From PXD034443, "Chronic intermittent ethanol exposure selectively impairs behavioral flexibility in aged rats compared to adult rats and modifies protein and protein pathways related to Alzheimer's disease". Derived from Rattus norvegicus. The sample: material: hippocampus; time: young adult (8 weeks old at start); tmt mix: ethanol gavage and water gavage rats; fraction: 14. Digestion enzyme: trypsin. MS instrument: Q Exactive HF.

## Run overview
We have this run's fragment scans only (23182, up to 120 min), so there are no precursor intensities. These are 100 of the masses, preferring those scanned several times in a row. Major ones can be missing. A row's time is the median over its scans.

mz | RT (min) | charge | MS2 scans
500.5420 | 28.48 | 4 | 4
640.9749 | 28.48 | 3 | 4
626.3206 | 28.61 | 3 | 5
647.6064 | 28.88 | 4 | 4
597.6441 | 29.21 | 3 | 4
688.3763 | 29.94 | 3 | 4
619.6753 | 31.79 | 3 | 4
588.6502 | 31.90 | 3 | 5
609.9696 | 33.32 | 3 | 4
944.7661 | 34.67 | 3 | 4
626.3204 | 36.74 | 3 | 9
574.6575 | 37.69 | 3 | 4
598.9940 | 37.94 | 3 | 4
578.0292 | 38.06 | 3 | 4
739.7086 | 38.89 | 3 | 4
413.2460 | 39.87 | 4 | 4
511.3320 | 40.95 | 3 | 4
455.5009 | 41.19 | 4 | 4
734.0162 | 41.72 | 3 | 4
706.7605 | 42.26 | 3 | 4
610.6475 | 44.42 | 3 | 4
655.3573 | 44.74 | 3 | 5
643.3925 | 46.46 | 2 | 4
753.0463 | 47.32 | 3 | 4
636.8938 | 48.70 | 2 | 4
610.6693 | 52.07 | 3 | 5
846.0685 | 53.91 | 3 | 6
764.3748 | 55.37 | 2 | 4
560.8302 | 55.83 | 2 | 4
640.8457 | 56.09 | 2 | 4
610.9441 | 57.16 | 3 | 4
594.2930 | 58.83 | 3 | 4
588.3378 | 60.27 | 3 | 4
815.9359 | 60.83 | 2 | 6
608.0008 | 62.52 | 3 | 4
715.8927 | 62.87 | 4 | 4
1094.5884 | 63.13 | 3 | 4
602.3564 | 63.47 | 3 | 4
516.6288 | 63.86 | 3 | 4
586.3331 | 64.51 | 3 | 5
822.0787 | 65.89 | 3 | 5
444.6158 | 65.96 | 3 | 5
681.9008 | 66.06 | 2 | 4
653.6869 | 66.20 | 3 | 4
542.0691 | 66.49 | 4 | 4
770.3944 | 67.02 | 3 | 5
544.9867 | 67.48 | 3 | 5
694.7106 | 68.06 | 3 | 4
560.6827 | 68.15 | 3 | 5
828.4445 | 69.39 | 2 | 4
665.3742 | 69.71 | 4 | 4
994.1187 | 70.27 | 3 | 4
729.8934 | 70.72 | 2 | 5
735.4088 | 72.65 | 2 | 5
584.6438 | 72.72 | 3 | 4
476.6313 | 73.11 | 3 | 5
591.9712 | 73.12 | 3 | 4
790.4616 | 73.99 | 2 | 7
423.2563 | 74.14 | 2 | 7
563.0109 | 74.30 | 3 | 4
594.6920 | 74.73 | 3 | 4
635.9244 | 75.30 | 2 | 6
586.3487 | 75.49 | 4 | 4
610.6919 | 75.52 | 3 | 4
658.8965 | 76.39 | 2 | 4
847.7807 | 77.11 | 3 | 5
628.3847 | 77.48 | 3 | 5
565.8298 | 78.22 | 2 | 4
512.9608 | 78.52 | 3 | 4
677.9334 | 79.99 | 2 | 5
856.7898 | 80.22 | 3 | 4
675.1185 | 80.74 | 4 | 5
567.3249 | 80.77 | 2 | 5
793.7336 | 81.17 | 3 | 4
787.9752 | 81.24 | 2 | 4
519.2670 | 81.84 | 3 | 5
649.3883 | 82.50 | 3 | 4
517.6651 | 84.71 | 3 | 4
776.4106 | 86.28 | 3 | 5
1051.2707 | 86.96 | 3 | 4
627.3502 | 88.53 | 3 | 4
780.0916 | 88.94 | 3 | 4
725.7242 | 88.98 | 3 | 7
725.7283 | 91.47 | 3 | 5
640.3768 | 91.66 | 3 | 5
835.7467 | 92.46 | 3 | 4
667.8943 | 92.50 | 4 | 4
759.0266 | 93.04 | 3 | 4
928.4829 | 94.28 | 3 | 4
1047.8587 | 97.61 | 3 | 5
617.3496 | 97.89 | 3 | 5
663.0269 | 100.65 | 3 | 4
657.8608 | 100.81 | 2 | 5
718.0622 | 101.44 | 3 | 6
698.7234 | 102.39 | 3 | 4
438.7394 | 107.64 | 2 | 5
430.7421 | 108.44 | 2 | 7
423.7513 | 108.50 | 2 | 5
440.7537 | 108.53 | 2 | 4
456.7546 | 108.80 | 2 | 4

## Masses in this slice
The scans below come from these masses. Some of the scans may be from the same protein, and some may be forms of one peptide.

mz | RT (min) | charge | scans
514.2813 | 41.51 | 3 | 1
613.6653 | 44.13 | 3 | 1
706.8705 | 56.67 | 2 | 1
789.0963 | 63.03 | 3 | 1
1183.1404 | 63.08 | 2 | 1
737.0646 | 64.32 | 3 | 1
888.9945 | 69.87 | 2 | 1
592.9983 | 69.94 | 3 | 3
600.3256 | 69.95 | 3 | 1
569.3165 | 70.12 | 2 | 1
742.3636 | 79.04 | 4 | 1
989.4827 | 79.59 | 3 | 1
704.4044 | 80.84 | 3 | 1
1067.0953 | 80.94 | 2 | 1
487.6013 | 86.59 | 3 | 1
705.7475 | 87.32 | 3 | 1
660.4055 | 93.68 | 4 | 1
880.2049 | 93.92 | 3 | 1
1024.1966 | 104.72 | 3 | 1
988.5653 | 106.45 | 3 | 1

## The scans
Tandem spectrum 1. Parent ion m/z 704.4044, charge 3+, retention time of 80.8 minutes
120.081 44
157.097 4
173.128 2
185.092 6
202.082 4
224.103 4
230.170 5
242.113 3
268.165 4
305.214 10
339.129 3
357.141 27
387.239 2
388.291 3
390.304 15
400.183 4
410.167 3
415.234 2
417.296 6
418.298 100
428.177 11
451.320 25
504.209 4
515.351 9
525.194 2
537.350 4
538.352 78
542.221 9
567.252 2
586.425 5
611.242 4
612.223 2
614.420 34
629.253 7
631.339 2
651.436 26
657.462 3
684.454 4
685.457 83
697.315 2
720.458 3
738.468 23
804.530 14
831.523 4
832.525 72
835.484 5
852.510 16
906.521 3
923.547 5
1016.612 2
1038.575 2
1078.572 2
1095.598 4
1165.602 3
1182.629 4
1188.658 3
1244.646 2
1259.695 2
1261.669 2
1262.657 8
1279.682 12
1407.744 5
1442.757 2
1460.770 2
Ion assignments:
451.320: y1 +K[TMTpro]
538.352: y2 +S
651.436: y3 +L
738.468: y4 +S
852.510: y5 +N
923.547: y6 +A
1038.575: y7 +D
1095.598: y8 +G
1182.629: y9 +S
1279.682: y10 +P
418.298: b1 +[TMTpro]-I
515.351: b2 +P
614.420: b3 +V
685.457: b4 +A
832.525: b5 +F
1016.612: b7 +PS
1188.658: b9 +GD
1259.695: b10 +A
1460.770: b12 +NS
720.458: y4-H2O
835.484: y5-NH3
906.521: y6-NH3
1078.572: y8-NH3
1165.602: y9-NH3
1261.669: y10-H2O
1262.657: y10-NH3
631.339: y10-H2O²⁺
1442.757: b12-H2O
390.304: a1
586.425: a3
657.462: a4
804.530: a5
157.097: int(PS-CO)
185.092: int(PS)
202.082: int(NS)
224.103: int(PSG-H2O)
242.113: int(PSG)
268.165: int(PVA)
357.141: int(PSGD)
415.234: int(PVAF)
428.177: int(PSGDA)
542.221: int(PSGDAN)
120.081: imm. F
305.214: cleaved tag
First choice: [TMTpro]-IPVAFPSGDANSLSK[TMTpro] [99%]

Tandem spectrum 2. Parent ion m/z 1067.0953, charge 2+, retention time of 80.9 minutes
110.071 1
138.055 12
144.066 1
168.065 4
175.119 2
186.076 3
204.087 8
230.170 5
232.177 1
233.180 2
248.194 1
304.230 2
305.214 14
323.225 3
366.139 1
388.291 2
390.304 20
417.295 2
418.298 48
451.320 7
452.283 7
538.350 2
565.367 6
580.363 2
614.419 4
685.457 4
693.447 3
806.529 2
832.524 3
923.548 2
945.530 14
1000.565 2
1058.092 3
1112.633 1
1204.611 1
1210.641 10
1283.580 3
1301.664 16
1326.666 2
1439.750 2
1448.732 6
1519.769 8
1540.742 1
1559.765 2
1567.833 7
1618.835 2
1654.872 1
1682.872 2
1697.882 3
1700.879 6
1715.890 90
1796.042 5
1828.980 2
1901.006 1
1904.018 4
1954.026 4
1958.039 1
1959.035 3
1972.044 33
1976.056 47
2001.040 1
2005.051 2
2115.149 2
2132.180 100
Compared with scan 1, this peptide measures about 21.98 Da heavier. Recurring here: scan 1's b1, b3, b4, b5, y1, y2 and y6. Shifted by that mass: scan 1's b9 to 1210.641, y9 to 1204.611, y10 to 1301.664.
Ion assignments:
451.320: y1 +K[TMTpro]
538.350: y2 +S
923.548: y6
1204.611: y9 +SGD[Cation:Na]
1301.664: y10 +P
1448.732: y11 +F
1519.769: y12 +A
1618.835: y13 +V
1715.890: y14 +P
418.298: b1 +[TMTpro]-I
614.419: b3 +PV
685.457: b4 +A
832.524: b5 +F
1210.641: b9
1682.872: b14
1697.882: y14-H2O
390.304: a1
1654.872: a14
1058.092: precursor-H2O²⁺
305.214: cleaved tag
First choice: [TMTpro]-IPVAFPSGDANSLSK[TMTpro], carrying a sodium ion in place of a proton (+21.982 Da) at an undetermined site [90%]

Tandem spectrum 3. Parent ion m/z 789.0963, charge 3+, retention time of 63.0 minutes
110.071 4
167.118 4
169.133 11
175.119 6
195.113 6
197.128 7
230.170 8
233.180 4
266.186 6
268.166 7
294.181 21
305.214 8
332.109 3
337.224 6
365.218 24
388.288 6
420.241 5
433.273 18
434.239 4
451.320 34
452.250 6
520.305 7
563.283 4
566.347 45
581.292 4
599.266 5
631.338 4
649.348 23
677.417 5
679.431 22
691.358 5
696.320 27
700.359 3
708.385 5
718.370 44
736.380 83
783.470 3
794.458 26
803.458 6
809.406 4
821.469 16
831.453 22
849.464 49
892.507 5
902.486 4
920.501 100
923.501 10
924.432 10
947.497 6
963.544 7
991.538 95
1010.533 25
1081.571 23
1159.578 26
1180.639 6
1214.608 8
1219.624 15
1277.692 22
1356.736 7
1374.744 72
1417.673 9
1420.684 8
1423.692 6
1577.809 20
Ion assignments:
451.320: y1 +K[TMTpro]
566.347: y2 +D
679.431: y3 +I
794.458: y4 +D
923.501: y5 +E
1010.533: y6 +S
1081.571: y7 +A
1180.639: y8 +V
1277.692: y9 +P
1374.744: y10 +P
433.273: b1 +[TMTpro]-Q
520.305: b2 +S
649.348: b3 +E
736.380: b4 +S
849.464: b5 +I
920.501: b6 +A
991.538: b7 +A
1356.736: y10-H2O
631.338: b3-H2O
718.370: b4-H2O
831.453: b5-H2O
902.486: b6-H2O
708.385: a4
821.469: a5
892.507: a6
963.544: a7
167.118: int(PP-CO)
169.133: int(PV-CO)
195.113: int(PP)
197.128: int(PV)
268.166: int(PVA)
294.181: int(PPV)
332.109: int(SED)
365.218: int(APPV)
452.250: int(PPVAS)
581.292: int(PPVASE)
599.266: int(PVASED)
305.214: cleaved tag
First choice: [TMTpro]-QSESIAAPPVASEDIDK[TMTpro] [99%]

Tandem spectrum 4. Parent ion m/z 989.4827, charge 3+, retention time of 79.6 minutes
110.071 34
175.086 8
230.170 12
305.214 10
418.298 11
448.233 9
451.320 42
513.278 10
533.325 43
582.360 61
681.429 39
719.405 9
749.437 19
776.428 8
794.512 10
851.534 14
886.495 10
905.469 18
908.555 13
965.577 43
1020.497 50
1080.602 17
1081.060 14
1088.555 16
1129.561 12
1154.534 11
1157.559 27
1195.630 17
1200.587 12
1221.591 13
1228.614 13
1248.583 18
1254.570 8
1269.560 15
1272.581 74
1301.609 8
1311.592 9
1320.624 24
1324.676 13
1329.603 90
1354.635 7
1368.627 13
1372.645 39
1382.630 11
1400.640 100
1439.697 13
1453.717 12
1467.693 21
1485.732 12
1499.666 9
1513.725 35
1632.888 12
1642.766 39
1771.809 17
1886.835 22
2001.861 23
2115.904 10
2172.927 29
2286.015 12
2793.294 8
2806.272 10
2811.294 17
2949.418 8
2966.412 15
Ion assignments:
451.320: y1 +K[TMTpro]
582.360: y2 +M
681.429: y3 +V
794.512: y4 +L
851.534: y5 +G
908.555: y6 +G
965.577: y7 +G
1080.602: y8 +D
1195.630: y9 +D
1324.676: y10 +E
1453.717: y11 +E
418.298: b1 +[TMTpro]-L
533.325: b2 +D
719.405: b3 +W
776.428: b4 +G
905.469: b5 +E
1020.497: b6 +D
1157.559: b7 +H
1272.581: b8 +D
1329.603: b9 +G
1400.640: b10 +A
1513.725: b11 +L
1642.766: b12 +E
1771.809: b13 +E
1886.835: b14 +D
2001.861: b15 +D
2115.904: b17 +GG
2172.927: b18 +G
2286.015: b19 +L
1254.570: b8-H2O
1311.592: b9-H2O
1382.630: b10-H2O
1129.561: a7
1301.609: a9
1372.645: a10
1485.732: a11
110.071: imm. H
305.214: cleaved tag
First choice: [TMTpro]-LDWGEDHDGALEEDDGGGLVMK[TMTpro] [99%]

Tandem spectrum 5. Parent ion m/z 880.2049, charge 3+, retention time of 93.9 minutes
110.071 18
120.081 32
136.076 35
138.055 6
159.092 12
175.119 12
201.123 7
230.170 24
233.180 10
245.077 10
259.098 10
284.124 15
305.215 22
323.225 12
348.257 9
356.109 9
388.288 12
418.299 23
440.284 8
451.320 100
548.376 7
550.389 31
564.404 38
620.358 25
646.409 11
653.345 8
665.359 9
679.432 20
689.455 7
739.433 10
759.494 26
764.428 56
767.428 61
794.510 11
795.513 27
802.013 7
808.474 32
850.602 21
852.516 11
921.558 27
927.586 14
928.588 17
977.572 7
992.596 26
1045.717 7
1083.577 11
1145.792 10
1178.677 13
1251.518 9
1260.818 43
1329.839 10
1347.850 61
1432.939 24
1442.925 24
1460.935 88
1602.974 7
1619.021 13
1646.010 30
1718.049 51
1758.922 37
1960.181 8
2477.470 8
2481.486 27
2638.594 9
Ion assignments:
451.320: y1 +K[TMTpro]
550.389: y2 +V
679.432: y3 +E
808.474: y4 +E
921.558: y5 +L
992.596: y6 +A
1178.677: y7 +W
418.299: b1 +[TMTpro]-I
850.602: b2 +K[TMTpro]
1145.792: b5 +PVV
1260.818: b6 +D
1347.850: b7 +S
1460.935: b8 +L
1718.049: b10 +WA
1960.181: b12 +LE
1329.839: b7-H2O
1442.925: b8-H2O
1432.939: a8
2638.594: precursor
201.123: int(SL)
159.092: imm. W
305.215: cleaved tag
First choice: [TMTpro]-IK[TMTpro]PVVDSLWALEEVK[TMTpro] [99%]

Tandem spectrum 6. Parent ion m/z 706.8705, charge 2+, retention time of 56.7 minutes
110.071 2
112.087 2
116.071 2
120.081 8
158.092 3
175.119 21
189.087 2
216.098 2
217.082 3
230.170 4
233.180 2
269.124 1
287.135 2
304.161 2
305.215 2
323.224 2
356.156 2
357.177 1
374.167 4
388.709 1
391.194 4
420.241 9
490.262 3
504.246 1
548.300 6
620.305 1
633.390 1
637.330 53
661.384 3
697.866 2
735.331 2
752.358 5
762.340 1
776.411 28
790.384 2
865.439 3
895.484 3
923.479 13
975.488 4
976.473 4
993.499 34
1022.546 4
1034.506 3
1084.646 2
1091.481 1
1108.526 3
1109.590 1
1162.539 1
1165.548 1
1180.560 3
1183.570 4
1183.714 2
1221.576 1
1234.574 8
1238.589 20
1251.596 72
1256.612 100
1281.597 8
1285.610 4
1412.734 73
Ion assignments:
175.119: y1 +R
304.161: y2 +E
391.194: y3 +S
490.262: y4 +V
637.330: y5 +F
752.358: y6 +D
865.439: y7 +L
993.499: y8 +Q
420.241: b1 +[TMTpro]-D
548.300: b2 +Q
661.384: b3 +L
776.411: b4 +D
923.479: b5 +F
1022.546: b6 +V
158.092: y1-NH3
287.135: y2-NH3
374.167: y3-NH3
620.305: y5-NH3
735.331: y6-NH3
975.488: y8-H2O
976.473: y8-NH3
633.390: a3
895.484: a5
697.866: precursor-H2O²⁺
1412.734: precursor
357.177: int(QLD)
504.246: int(QLDF)
112.087: imm. R-NH3
120.081: imm. F
305.215: cleaved tag
First choice: [TMTpro]-DQLDFVSER [99%]

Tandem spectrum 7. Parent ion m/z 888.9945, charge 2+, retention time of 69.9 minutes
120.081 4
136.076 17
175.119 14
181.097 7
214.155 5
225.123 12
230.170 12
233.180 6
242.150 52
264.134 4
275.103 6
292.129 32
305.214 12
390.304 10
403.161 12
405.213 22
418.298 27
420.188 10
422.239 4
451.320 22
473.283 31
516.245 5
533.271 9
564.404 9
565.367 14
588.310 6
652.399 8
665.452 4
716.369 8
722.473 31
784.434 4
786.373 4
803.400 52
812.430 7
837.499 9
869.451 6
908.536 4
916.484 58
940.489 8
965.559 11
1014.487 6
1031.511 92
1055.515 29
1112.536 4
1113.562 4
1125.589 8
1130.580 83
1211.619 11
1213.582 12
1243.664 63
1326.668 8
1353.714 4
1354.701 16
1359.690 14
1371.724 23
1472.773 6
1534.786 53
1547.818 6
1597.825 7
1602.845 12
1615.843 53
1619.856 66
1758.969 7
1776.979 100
Ion assignments:
451.320: y1 +K[TMTpro]
564.404: y2 +L
665.452: y3 +T
722.473: y4 +G
837.499: y5 +D
908.536: y6 +A
965.559: y7 +G
1125.589: y8 +C[Carbamidomethyl]
1359.690: y10 +FS
418.298: b1 +[TMTpro]-L
565.367: b2 +F
652.399: b3 +S
812.430: b4 +C[Carbamidomethyl]
869.451: b5 +G
940.489: b6 +A
1055.515: b7 +D
1112.536: b8 +G
1213.582: b9 +T
1326.668: b10 +L
390.304: a1
784.434: a4
1776.979: precursor
120.081: imm. F
305.214: cleaved tag
First choice: [TMTpro]-LFSC[Carbamidomethyl]GADGTLK[TMTpro] [99%]

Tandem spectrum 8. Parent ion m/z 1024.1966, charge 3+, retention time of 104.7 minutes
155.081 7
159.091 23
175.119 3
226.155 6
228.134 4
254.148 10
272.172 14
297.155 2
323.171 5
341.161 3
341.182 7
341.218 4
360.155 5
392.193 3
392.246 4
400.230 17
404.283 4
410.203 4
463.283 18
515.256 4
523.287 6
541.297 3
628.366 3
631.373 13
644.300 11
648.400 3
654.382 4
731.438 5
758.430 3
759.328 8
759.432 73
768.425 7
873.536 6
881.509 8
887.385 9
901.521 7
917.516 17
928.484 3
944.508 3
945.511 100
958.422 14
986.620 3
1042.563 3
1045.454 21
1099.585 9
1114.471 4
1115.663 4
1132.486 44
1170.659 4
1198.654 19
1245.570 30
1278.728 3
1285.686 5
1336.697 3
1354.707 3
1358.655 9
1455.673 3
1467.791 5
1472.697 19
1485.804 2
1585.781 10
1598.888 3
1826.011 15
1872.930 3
Ion assignments:
175.119: y1 +R
272.172: y2 +P
400.230: y3 +Q
515.256: y4 +D
644.300: y5 +E
759.328: y6 +D
887.385: y7 +Q
958.422: y8 +A
1045.454: y9 +S
1132.486: y10 +S
1245.570: y11 +L
1358.655: y12 +L
1472.697: y13 +N
1585.781: y14 +I
1872.930: y17 +SSL
392.246: b1 +[TMTpro]-S
463.283: b2 +A
631.373: b4 +PA
759.432: b5 +Q
945.511: b6 +W
1042.563: b7 +P
1099.585: b8 +G
1198.654: b9 +V
1285.686: b10 +S
1485.804: b12 +SL
1598.888: b13 +I
1826.011: b15 +NL
1114.471: y10-H2O
1455.673: y13-NH3
928.484: b6-NH3
1354.707: b11-H2O
1467.791: b12-H2O
731.438: a5
917.516: a6
1170.659: a9
155.081: int(PG)
228.134: int(IN)
254.148: int(PGV)
297.155: int(PAQ)
341.161: int(WPG)
341.182: int(PGVS)
341.218: int(LIN)
541.297: int(PGVSSL)
159.091: imm. W
First choice: [TMTpro]-SAPAQWPGVSSLINLLSSAQDEDQPR [99%]

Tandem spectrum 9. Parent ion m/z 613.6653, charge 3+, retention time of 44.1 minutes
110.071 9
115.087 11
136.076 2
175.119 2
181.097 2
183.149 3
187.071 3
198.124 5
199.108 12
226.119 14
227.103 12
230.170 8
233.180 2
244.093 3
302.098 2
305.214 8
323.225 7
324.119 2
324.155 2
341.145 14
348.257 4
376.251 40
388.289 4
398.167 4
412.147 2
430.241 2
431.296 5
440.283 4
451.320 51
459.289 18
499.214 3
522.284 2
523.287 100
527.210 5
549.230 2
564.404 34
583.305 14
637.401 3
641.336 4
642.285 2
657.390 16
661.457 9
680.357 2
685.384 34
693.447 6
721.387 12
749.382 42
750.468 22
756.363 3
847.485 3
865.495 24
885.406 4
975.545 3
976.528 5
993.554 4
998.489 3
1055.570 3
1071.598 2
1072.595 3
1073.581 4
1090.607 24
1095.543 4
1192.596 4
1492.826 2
Ion assignments:
451.320: y1 +K[TMTpro]
564.404: y2 +L
693.447: y3 +E
750.468: y4 +G
865.495: y5 +D
993.554: y6 +Q
1090.607: y7 +P
376.251: b1 +[TMTpro]-A
523.287: b2 +M[Oxidation]
749.382: b4 +PE
847.485: y5-H2O
975.545: y6-H2O
976.528: y6-NH3
1072.595: y7-H2O
1073.581: y7-NH3
459.289: b2-CH4SO
685.384: b4-CH4SO
348.257: a1
721.387: a4
187.071: int(GE)
198.124: int(PQ-CO)
199.108: int(PE-CO)
226.119: int(PQ)
227.103: int(PE)
244.093: int(QD)
302.098: int(DGE)
324.155: int(PEP)
341.145: int(PQD)
398.167: int(PQDG)
527.210: int(PQDGE)
305.214: cleaved tag
First choice: [TMTpro]-AM[Oxidation]PEPQDGELK[TMTpro] [99%]

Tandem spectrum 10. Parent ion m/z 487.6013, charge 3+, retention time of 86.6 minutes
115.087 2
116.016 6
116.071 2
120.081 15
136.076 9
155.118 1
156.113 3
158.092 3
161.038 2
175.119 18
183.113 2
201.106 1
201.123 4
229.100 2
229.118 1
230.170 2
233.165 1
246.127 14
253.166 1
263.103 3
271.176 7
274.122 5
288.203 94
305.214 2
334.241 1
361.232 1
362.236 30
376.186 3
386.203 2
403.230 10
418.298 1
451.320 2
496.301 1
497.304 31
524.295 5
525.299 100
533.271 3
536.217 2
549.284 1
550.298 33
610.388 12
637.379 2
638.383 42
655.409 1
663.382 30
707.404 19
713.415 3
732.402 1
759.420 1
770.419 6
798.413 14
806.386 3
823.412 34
Ion assignments:
175.119: y1 +R
288.203: y2 +I
403.230: y3 +D
550.298: y4 +F
663.382: y5 +I
823.412: y6 +C[Carbamidomethyl]
362.236: b1 +[TMTpro]-G
525.299: b2 +Y
638.383: b3 +I
798.413: b4 +C[Carbamidomethyl]
158.092: y1-NH3
271.176: y2-NH3
386.203: y3-NH3
533.271: y4-NH3
806.386: y6-NH3
334.241: a1
497.304: a2
610.388: a3
770.419: a4
201.123: int(DI-CO)
229.118: int(DI)
246.127: int(IC[Carbamidomethyl]-CO)
263.103: int(FD)
274.122: int(IC[Carbamidomethyl])
376.186: int(IFD)
536.217: int(C[Carbamidomethyl]IFD)
120.081: imm. F
136.076: imm. Y
305.214: cleaved tag
First choice: [TMTpro]-GYIC[Carbamidomethyl]IFDIR [99%]

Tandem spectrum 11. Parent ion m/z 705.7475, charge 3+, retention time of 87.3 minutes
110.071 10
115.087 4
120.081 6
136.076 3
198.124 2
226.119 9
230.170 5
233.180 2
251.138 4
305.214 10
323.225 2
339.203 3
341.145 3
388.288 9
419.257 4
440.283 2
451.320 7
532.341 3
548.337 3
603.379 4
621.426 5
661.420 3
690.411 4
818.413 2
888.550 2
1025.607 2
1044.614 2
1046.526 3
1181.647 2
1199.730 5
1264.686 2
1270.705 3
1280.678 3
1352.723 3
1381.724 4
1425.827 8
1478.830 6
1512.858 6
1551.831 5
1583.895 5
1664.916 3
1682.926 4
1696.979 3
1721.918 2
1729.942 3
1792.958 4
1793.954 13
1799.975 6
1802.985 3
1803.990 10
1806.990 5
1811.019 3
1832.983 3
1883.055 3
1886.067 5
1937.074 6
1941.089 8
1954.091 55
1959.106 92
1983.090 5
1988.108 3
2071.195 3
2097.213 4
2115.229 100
Ion assignments:
451.320: y1 +K[TMTpro]
621.426: y3 +GL
1425.827: y11
1512.858: y12 +S
1583.895: y13 +A
1696.979: y14 +L
419.257: b1 +[TMTpro]-N
532.341: b2 +L
603.379: b3 +A
690.411: b4 +S
1280.678: b10
1381.724: b11 +T
1551.831: b13 +LG
1664.916: b14 +L
2115.229: precursor
305.214: cleaved tag
First choice: [TMTpro]-NLASPEGTLATLGLK[TMTpro] + a sodium ion in place of a proton (+21.982 Da) (site open) [40%]

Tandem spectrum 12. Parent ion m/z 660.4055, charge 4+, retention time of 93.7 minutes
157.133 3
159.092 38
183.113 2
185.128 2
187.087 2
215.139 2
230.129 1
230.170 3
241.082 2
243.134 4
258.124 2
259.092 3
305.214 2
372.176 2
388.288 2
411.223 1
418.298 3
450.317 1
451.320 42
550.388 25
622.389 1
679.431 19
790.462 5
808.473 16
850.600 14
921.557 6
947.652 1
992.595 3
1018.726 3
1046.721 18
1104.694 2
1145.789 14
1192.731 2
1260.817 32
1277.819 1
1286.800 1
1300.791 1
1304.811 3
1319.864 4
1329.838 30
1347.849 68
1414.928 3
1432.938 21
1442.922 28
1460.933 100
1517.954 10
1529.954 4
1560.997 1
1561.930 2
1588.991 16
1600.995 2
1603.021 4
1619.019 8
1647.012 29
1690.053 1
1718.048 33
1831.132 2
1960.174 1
The same neutral mass as scan 5, at another charge and at about the same time. Recurring here: that scan's b10, b12, y1, y2, y3, y4, y5 and y6.
Ion assignments:
451.320: y1 +K[TMTpro]
550.388: y2 +V
679.431: y3 +E
808.473: y4 +E
921.557: y5 +L
992.595: y6 +A
418.298: b1 +[TMTpro]-I
850.600: b2 +K[TMTpro]
947.652: b3 +P
1046.721: b4 +V
1145.789: b5 +V
1260.817: b6 +D
1347.849: b7 +S
1460.933: b8 +L
1647.012: b9 +W
1718.048: b10 +A
1831.132: b11 +L
1960.174: b12 +E
790.462: y4-H2O
1329.838: b7-H2O
1442.922: b8-H2O
1018.726: a4
1432.938: a8
1619.019: a9
1690.053: a10
157.133: int(AL-CO)
185.128: int(AL)
215.139: int(LE-CO)
230.129: int(WA-CO)
241.082: int(EE-H2O)
243.134: int(LE)
258.124: int(WA)
259.092: int(EE)
372.176: int(LEE)
411.223: int(PVVD)
159.092: imm. W
305.214: cleaved tag
First choice: [TMTpro]-IK[TMTpro]PVVDSLWALEEVK[TMTpro] [99%]

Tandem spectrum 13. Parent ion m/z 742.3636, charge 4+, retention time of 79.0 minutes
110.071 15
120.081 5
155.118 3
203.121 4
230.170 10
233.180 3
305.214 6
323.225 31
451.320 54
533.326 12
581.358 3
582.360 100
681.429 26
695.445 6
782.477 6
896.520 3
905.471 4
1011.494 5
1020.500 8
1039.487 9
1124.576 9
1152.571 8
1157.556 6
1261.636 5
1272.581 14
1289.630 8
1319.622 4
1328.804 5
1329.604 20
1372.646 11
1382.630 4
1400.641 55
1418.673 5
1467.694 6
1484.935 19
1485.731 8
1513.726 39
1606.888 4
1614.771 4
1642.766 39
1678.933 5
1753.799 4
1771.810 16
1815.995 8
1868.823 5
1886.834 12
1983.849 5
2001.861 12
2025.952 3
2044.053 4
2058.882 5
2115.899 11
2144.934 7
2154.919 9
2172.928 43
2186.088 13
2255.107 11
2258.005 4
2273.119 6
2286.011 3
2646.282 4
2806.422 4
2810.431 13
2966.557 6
Same neutral mass as scan 4, in a different charge state. Shared peaks include that scan's b14, b15, b17, b18, b19, y1, y2 and y3.
Ion assignments:
451.320: y1 +K[TMTpro]
582.360: y2 +M
681.429: y3 +V
533.326: b2 +[TMTpro]-LD
905.471: b5 +WGE
1020.500: b6 +D
1157.556: b7 +H
1272.581: b8 +D
1329.604: b9 +G
1400.641: b10 +A
1513.726: b11 +L
1642.766: b12 +E
1771.810: b13 +E
1886.834: b14 +D
2001.861: b15 +D
2058.882: b16 +G
2115.899: b17 +G
2172.928: b18 +G
2286.011: b19 +L
1382.630: b10-H2O
1753.799: b13-H2O
1868.823: b14-H2O
1983.849: b15-H2O
2154.919: b18-H2O
1372.646: a10
1485.731: a11
1614.771: a12
2144.934: a18
2258.005: a19
110.071: imm. H
305.214: cleaved tag
First choice: [TMTpro]-LDWGEDHDGALEEDDGGGLVMK[TMTpro] [99%]

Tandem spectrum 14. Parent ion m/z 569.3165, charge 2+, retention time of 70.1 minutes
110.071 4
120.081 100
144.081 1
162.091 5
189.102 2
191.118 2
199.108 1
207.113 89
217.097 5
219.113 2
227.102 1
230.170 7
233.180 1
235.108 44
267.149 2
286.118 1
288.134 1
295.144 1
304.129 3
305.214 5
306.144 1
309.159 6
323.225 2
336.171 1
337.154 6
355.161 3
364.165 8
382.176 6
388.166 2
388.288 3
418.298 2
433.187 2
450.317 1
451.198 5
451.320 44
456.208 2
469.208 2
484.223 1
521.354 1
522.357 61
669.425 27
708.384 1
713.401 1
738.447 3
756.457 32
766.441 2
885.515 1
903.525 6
Ion assignments:
451.320: y1 +K[TMTpro]
522.357: y2 +A
669.425: y3 +F
756.457: y4 +S
903.525: y5 +F
235.108: b2 +SF
382.176: b3 +F
469.208: b4 +S
738.447: y4-H2O
885.515: y5-H2O
217.097: b2-H2O
364.165: b3-H2O
451.198: b4-H2O
207.113: a2
191.118: int(FA-CO)
219.113: int(FA)
267.149: int(FF-CO)
288.134: int(SFA-H2O)
295.144: int(FF)
306.144: int(SFA)
120.081: imm. F
305.214: cleaved tag
First choice: SFFSFAK[TMTpro] [98%]

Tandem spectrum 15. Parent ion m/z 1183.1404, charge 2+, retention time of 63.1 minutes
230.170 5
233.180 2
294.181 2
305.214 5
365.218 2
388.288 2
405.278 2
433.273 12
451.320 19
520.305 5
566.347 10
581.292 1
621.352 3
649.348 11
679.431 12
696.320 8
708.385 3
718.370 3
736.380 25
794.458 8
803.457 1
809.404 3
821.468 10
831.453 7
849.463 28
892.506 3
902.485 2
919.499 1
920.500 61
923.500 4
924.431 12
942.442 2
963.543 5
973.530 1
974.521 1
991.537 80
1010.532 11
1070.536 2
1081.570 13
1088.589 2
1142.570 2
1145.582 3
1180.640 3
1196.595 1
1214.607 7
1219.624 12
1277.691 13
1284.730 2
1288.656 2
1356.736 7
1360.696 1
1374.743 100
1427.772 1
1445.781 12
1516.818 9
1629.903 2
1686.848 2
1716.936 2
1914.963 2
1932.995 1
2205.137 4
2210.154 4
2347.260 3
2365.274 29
The same neutral mass as scan 3, at another charge and at about the same time. Shared peaks include that scan's y3, y4, y5, y6, y7, y8, y9 and y10.
Ion assignments:
451.320: y1 +K[TMTpro]
566.347: y2 +D
679.431: y3 +I
794.458: y4 +D
923.500: y5 +E
1010.532: y6 +S
1081.570: y7 +A
1180.640: y8 +V
1277.691: y9 +P
1374.743: y10 +P
1445.781: y11 +A
1516.818: y12 +A
1629.903: y13 +I
1716.936: y14 +S
1932.995: y16 +SE
433.273: b1 +[TMTpro]-Q
520.305: b2 +S
649.348: b3 +E
736.380: b4 +S
849.463: b5 +I
920.500: b6 +A
991.537: b7 +A
1088.589: b8 +P
1686.848: b14
1914.963: b16 +ID
1356.736: y10-H2O
1427.772: y11-H2O
718.370: b4-H2O
831.453: b5-H2O
902.485: b6-H2O
973.530: b7-H2O
405.278: a1
621.352: a3
708.385: a4
821.468: a5
892.506: a6
963.543: a7
2365.274: precursor
294.181: int(PPV)
365.218: int(APPV)
581.292: int(PPVASE)
305.214: cleaved tag
First choice: [TMTpro]-QSESIAAPPVASEDIDK[TMTpro] [99%]

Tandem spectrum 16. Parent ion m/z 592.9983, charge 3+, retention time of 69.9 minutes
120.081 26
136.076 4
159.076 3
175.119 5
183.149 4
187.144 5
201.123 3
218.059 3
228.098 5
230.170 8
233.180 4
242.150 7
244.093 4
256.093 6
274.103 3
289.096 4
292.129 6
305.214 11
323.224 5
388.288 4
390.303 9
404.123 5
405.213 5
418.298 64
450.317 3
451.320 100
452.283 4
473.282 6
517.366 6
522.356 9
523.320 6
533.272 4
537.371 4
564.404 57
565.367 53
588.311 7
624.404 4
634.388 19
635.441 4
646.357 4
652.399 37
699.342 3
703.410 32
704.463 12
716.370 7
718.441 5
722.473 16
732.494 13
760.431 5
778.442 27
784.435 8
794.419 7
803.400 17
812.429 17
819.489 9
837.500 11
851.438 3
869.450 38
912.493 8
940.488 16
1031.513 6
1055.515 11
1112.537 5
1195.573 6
The same neutral mass as scan 7, at another charge and at about the same time. Recurring here: that scan's b5, b6, b7, b8, y1, y2, y4 and y5.
Ion assignments:
451.320: y1 +K[TMTpro]
564.404: y2 +L
722.473: y4 +GT
837.500: y5 +D
418.298: b1 +[TMTpro]-L
565.367: b2 +F
652.399: b3 +S
812.429: b4 +C[Carbamidomethyl]
869.450: b5 +G
940.488: b6 +A
1055.515: b7 +D
1112.537: b8 +G
704.463: y4-H2O
819.489: y5-H2O
634.388: b3-H2O
794.419: b4-H2O
851.438: b5-H2O
1195.573: b9-H2O
390.303: a1
537.371: a2
624.404: a3
784.435: a4
912.493: a6
159.076: int(GT)
218.059: int(C[Carbamidomethyl]G)
244.093: int(GAD)
256.093: int(DGT-H2O)
274.103: int(DGT)
289.096: int(C[Carbamidomethyl]GA)
404.123: int(C[Carbamidomethyl]GAD)
120.081: imm. F
305.214: cleaved tag
First choice: [TMTpro]-LFSC[Carbamidomethyl]GADGTLK[TMTpro] [99%]

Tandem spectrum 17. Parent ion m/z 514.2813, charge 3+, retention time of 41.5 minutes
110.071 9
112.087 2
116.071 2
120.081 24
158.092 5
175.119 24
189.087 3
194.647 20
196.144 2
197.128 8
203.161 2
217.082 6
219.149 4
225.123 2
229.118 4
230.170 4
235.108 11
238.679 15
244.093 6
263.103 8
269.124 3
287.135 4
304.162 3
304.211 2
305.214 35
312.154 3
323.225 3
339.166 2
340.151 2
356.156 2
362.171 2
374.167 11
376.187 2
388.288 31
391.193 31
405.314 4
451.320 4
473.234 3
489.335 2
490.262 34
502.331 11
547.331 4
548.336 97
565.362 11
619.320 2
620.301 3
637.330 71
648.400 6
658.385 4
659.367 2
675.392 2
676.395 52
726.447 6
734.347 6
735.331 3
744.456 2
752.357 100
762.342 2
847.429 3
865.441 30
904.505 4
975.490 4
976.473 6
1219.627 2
Against scan 6, the neutral mass is about 128.10 Da heavier. The peaks in common include scan 6's y1, y2, y3, y4, y5, y6 and y7. Shifted by that mass: that scan's b1 to 548.336 (b2 here), b2 to 676.395 (b3 here), b4 to 904.505 (b5 here).
Ion assignments:
175.119: y1 +R
304.162: y2 +E
391.193: y3 +S
490.262: y4 +V
637.330: y5 +F
752.357: y6 +D
865.441: y7 +L
548.336: b2 +K[TMTpro]D
676.395: b3 +Q
904.505: b5 +LD
158.092: y1-NH3
287.135: y2-NH3
374.167: y3-NH3
473.234: y4-NH3
619.320: y5-H2O
620.301: y5-NH3
734.347: y6-H2O
735.331: y6-NH3
847.429: y7-H2O
975.490: y8-H2O
976.473: y8-NH3
658.385: b3-H2O
659.367: b3-NH3
405.314: a1
648.400: a3
189.087: int(SE-CO)
217.082: int(SE)
229.118: int(LD)
235.108: int(DF-CO)
244.093: int(DQ)
263.103: int(DF)
362.171: int(DFV)
376.187: int(LDF)
112.087: imm. R-NH3
120.081: imm. F
305.214: cleaved tag
First choice: K[TMTpro]DQLDFVSER [75%]; [TMTpro]-KDQLDFVSER [20%]

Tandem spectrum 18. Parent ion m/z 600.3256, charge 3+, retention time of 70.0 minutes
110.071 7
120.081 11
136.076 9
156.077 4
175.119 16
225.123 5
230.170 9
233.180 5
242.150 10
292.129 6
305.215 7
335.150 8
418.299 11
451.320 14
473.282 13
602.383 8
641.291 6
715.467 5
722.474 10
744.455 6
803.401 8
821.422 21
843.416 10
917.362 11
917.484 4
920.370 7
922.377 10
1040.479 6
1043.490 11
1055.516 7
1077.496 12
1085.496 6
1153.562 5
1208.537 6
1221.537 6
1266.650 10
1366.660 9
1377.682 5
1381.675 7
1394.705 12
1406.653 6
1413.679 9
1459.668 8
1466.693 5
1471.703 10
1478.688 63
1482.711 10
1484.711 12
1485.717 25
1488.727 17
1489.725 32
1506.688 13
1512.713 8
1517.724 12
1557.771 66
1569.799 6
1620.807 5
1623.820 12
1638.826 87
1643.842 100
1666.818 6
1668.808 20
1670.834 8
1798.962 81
Ion assignments: no assignments
First choice: no reliable match

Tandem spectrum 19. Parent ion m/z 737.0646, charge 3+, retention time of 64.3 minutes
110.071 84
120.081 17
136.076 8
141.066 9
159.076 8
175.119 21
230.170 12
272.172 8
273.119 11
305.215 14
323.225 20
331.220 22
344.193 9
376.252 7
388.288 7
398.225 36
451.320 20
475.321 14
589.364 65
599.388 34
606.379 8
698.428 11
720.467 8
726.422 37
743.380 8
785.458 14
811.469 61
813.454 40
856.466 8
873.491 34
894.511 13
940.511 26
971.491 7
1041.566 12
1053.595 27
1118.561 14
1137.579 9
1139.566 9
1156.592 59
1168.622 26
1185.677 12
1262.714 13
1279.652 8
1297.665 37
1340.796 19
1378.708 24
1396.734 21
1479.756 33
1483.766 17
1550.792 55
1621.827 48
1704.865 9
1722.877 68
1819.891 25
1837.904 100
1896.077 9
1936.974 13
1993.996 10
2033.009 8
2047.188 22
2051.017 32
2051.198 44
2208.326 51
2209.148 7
Ion assignments:
175.119: y1 +R
272.172: y2 +P
599.388: y5 +LLT
811.469: y7 +PD
940.511: y8 +E
1053.595: y9 +I
1168.622: y10 +D
1297.665: y11 +E
1396.734: y12 +V
1483.766: y13 +S
376.252: b1 +[TMTpro]-A
475.321: b2 +V
589.364: b3 +N
726.422: b4 +H
813.454: b5 +S
1041.566: b7 +VE
1156.592: b8 +D
1279.652: y11-H2O
398.225: b5-H2O²⁺
894.511: b6-H2O
1139.566: b8-NH3
698.428: a4
785.458: a5
110.071: imm. H
305.215: cleaved tag
First choice: [TMTpro]-AVNHSVEDIEPDLLTPR [99%]

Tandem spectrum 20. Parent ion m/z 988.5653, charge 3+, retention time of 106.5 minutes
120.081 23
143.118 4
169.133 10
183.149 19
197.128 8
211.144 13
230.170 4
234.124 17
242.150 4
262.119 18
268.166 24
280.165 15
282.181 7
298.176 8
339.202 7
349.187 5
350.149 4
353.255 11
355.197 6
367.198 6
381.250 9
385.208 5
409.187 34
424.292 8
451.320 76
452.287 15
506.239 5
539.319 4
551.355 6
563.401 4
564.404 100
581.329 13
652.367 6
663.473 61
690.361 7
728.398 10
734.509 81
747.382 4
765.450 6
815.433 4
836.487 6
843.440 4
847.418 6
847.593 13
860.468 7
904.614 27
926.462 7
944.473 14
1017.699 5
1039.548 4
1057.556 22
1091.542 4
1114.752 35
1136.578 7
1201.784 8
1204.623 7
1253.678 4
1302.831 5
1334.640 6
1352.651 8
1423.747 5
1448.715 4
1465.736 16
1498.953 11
Ion assignments:
451.320: y1 +K[TMTpro]
564.404: y2 +I
663.473: y3 +V
734.509: y4 +A
847.593: y5 +I
904.614: y6 +G
1017.699: y7 +L
1114.752: y8 +P
1201.784: y9 +S
1302.831: y10 +T
1498.953: y12 +PV
262.119: b2 +NF
409.187: b3 +F
506.239: b4 +P
690.361: b6 +IA
747.382: b7 +G
860.468: b8 +L
1136.578: b10 +EF
1352.651: b12 +SE
1465.736: b13 +L
843.440: b8-NH3
1334.640: b12-H2O
1448.715: b13-NH3
234.124: a2
169.133: int(PV-CO)
183.149: int(PI-CO)
197.128: int(PV)
211.144: int(PI)
242.150: int(IAG)
268.166: int(PLG)
280.165: int(PVT-H2O)
282.181: int(PIA)
298.176: int(PVT)
339.202: int(PIAG)
355.197: int(SPLG)
381.250: int(PLGI)
385.208: int(PVTS)
452.287: int(PIAGL)
551.355: int(PLGIAV)
581.329: int(PIAGLE)
120.081: imm. F
First choice: NFFPIAGLEFSELPVTSPLGIAVIK[TMTpro] [99%]

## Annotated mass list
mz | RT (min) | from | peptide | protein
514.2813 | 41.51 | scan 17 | K[TMTpro]DQLDFVSER (site uncertain) | Dmxl2
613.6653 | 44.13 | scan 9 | [TMTpro]-AM[Oxidation]PEPQDGELK[TMTpro] | Vat1l
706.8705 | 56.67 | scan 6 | [TMTpro]-DQLDFVSER | Dmxl2
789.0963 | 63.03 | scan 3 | [TMTpro]-QSESIAAPPVASEDIDK[TMTpro] | Dmxl2
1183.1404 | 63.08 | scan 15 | [TMTpro]-QSESIAAPPVASEDIDK[TMTpro] | Dmxl2
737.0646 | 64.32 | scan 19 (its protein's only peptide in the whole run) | [TMTpro]-AVNHSVEDIEPDLLTPR | Zc3h7a (rests on one peptide)
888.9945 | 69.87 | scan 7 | [TMTpro]-LFSC[Carbamidomethyl]GADGTLK[TMTpro] | Dmxl2
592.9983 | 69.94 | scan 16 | [TMTpro]-LFSC[Carbamidomethyl]GADGTLK[TMTpro] | Dmxl2
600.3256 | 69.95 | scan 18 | not assigned | -
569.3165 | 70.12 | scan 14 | SFFSFAK[TMTpro] | Vat1l
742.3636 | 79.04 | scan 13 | [TMTpro]-LDWGEDHDGALEEDDGGGLVMK[TMTpro] | Dmxl2
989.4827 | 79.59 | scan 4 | [TMTpro]-LDWGEDHDGALEEDDGGGLVMK[TMTpro] | Dmxl2
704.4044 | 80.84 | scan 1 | [TMTpro]-IPVAFPSGDANSLSK[TMTpro] | Dmxl2
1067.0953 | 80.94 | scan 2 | [TMTpro]-IPVAFPSGDANSLSK[TMTpro] with a sodium ion in place of a proton (+21.982 Da); the site is not settled | Dmxl2
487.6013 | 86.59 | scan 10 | [TMTpro]-GYIC[Carbamidomethyl]IFDIR | Dmxl2
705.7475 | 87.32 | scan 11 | [TMTpro]-NLASPEGTLATLGLK[TMTpro] and a sodium ion in place of a proton (+21.982 Da), position not fixed by the fragments (only a guess) | Dmxl2, if the peptide is right
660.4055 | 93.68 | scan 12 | [TMTpro]-IK[TMTpro]PVVDSLWALEEVK[TMTpro] | Vat1l
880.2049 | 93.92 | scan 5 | [TMTpro]-IK[TMTpro]PVVDSLWALEEVK[TMTpro] | Vat1l
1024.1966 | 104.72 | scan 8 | [TMTpro]-SAPAQWPGVSSLINLLSSAQDEDQPR | Dmxl2
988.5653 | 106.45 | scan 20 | NFFPIAGLEFSELPVTSPLGIAVIK[TMTpro] | Dmxl2

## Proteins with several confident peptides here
- Scans 1, 2, 3, 4, 6, 7, 8, 10, 13, 15, 16, 17 and 20: 9 peptides of Dmx-like 2 (Dmxl2, F1M3W5). These scans cover residues 546-560, 1922-1931, 1977-1998, 2312-2337, 2396-2412, 2523-2547, 2942-2950 and 3028-3038 of its 3056 residues. Scan 11 may belong here too.
- Scans 5, 9, 12 and 14: 3 peptides of Vesicle amine transport 1-like (Vat1l, M0R3N4). These scans cover residues 60-70, 285-291 and 345-359 of its 417 residues.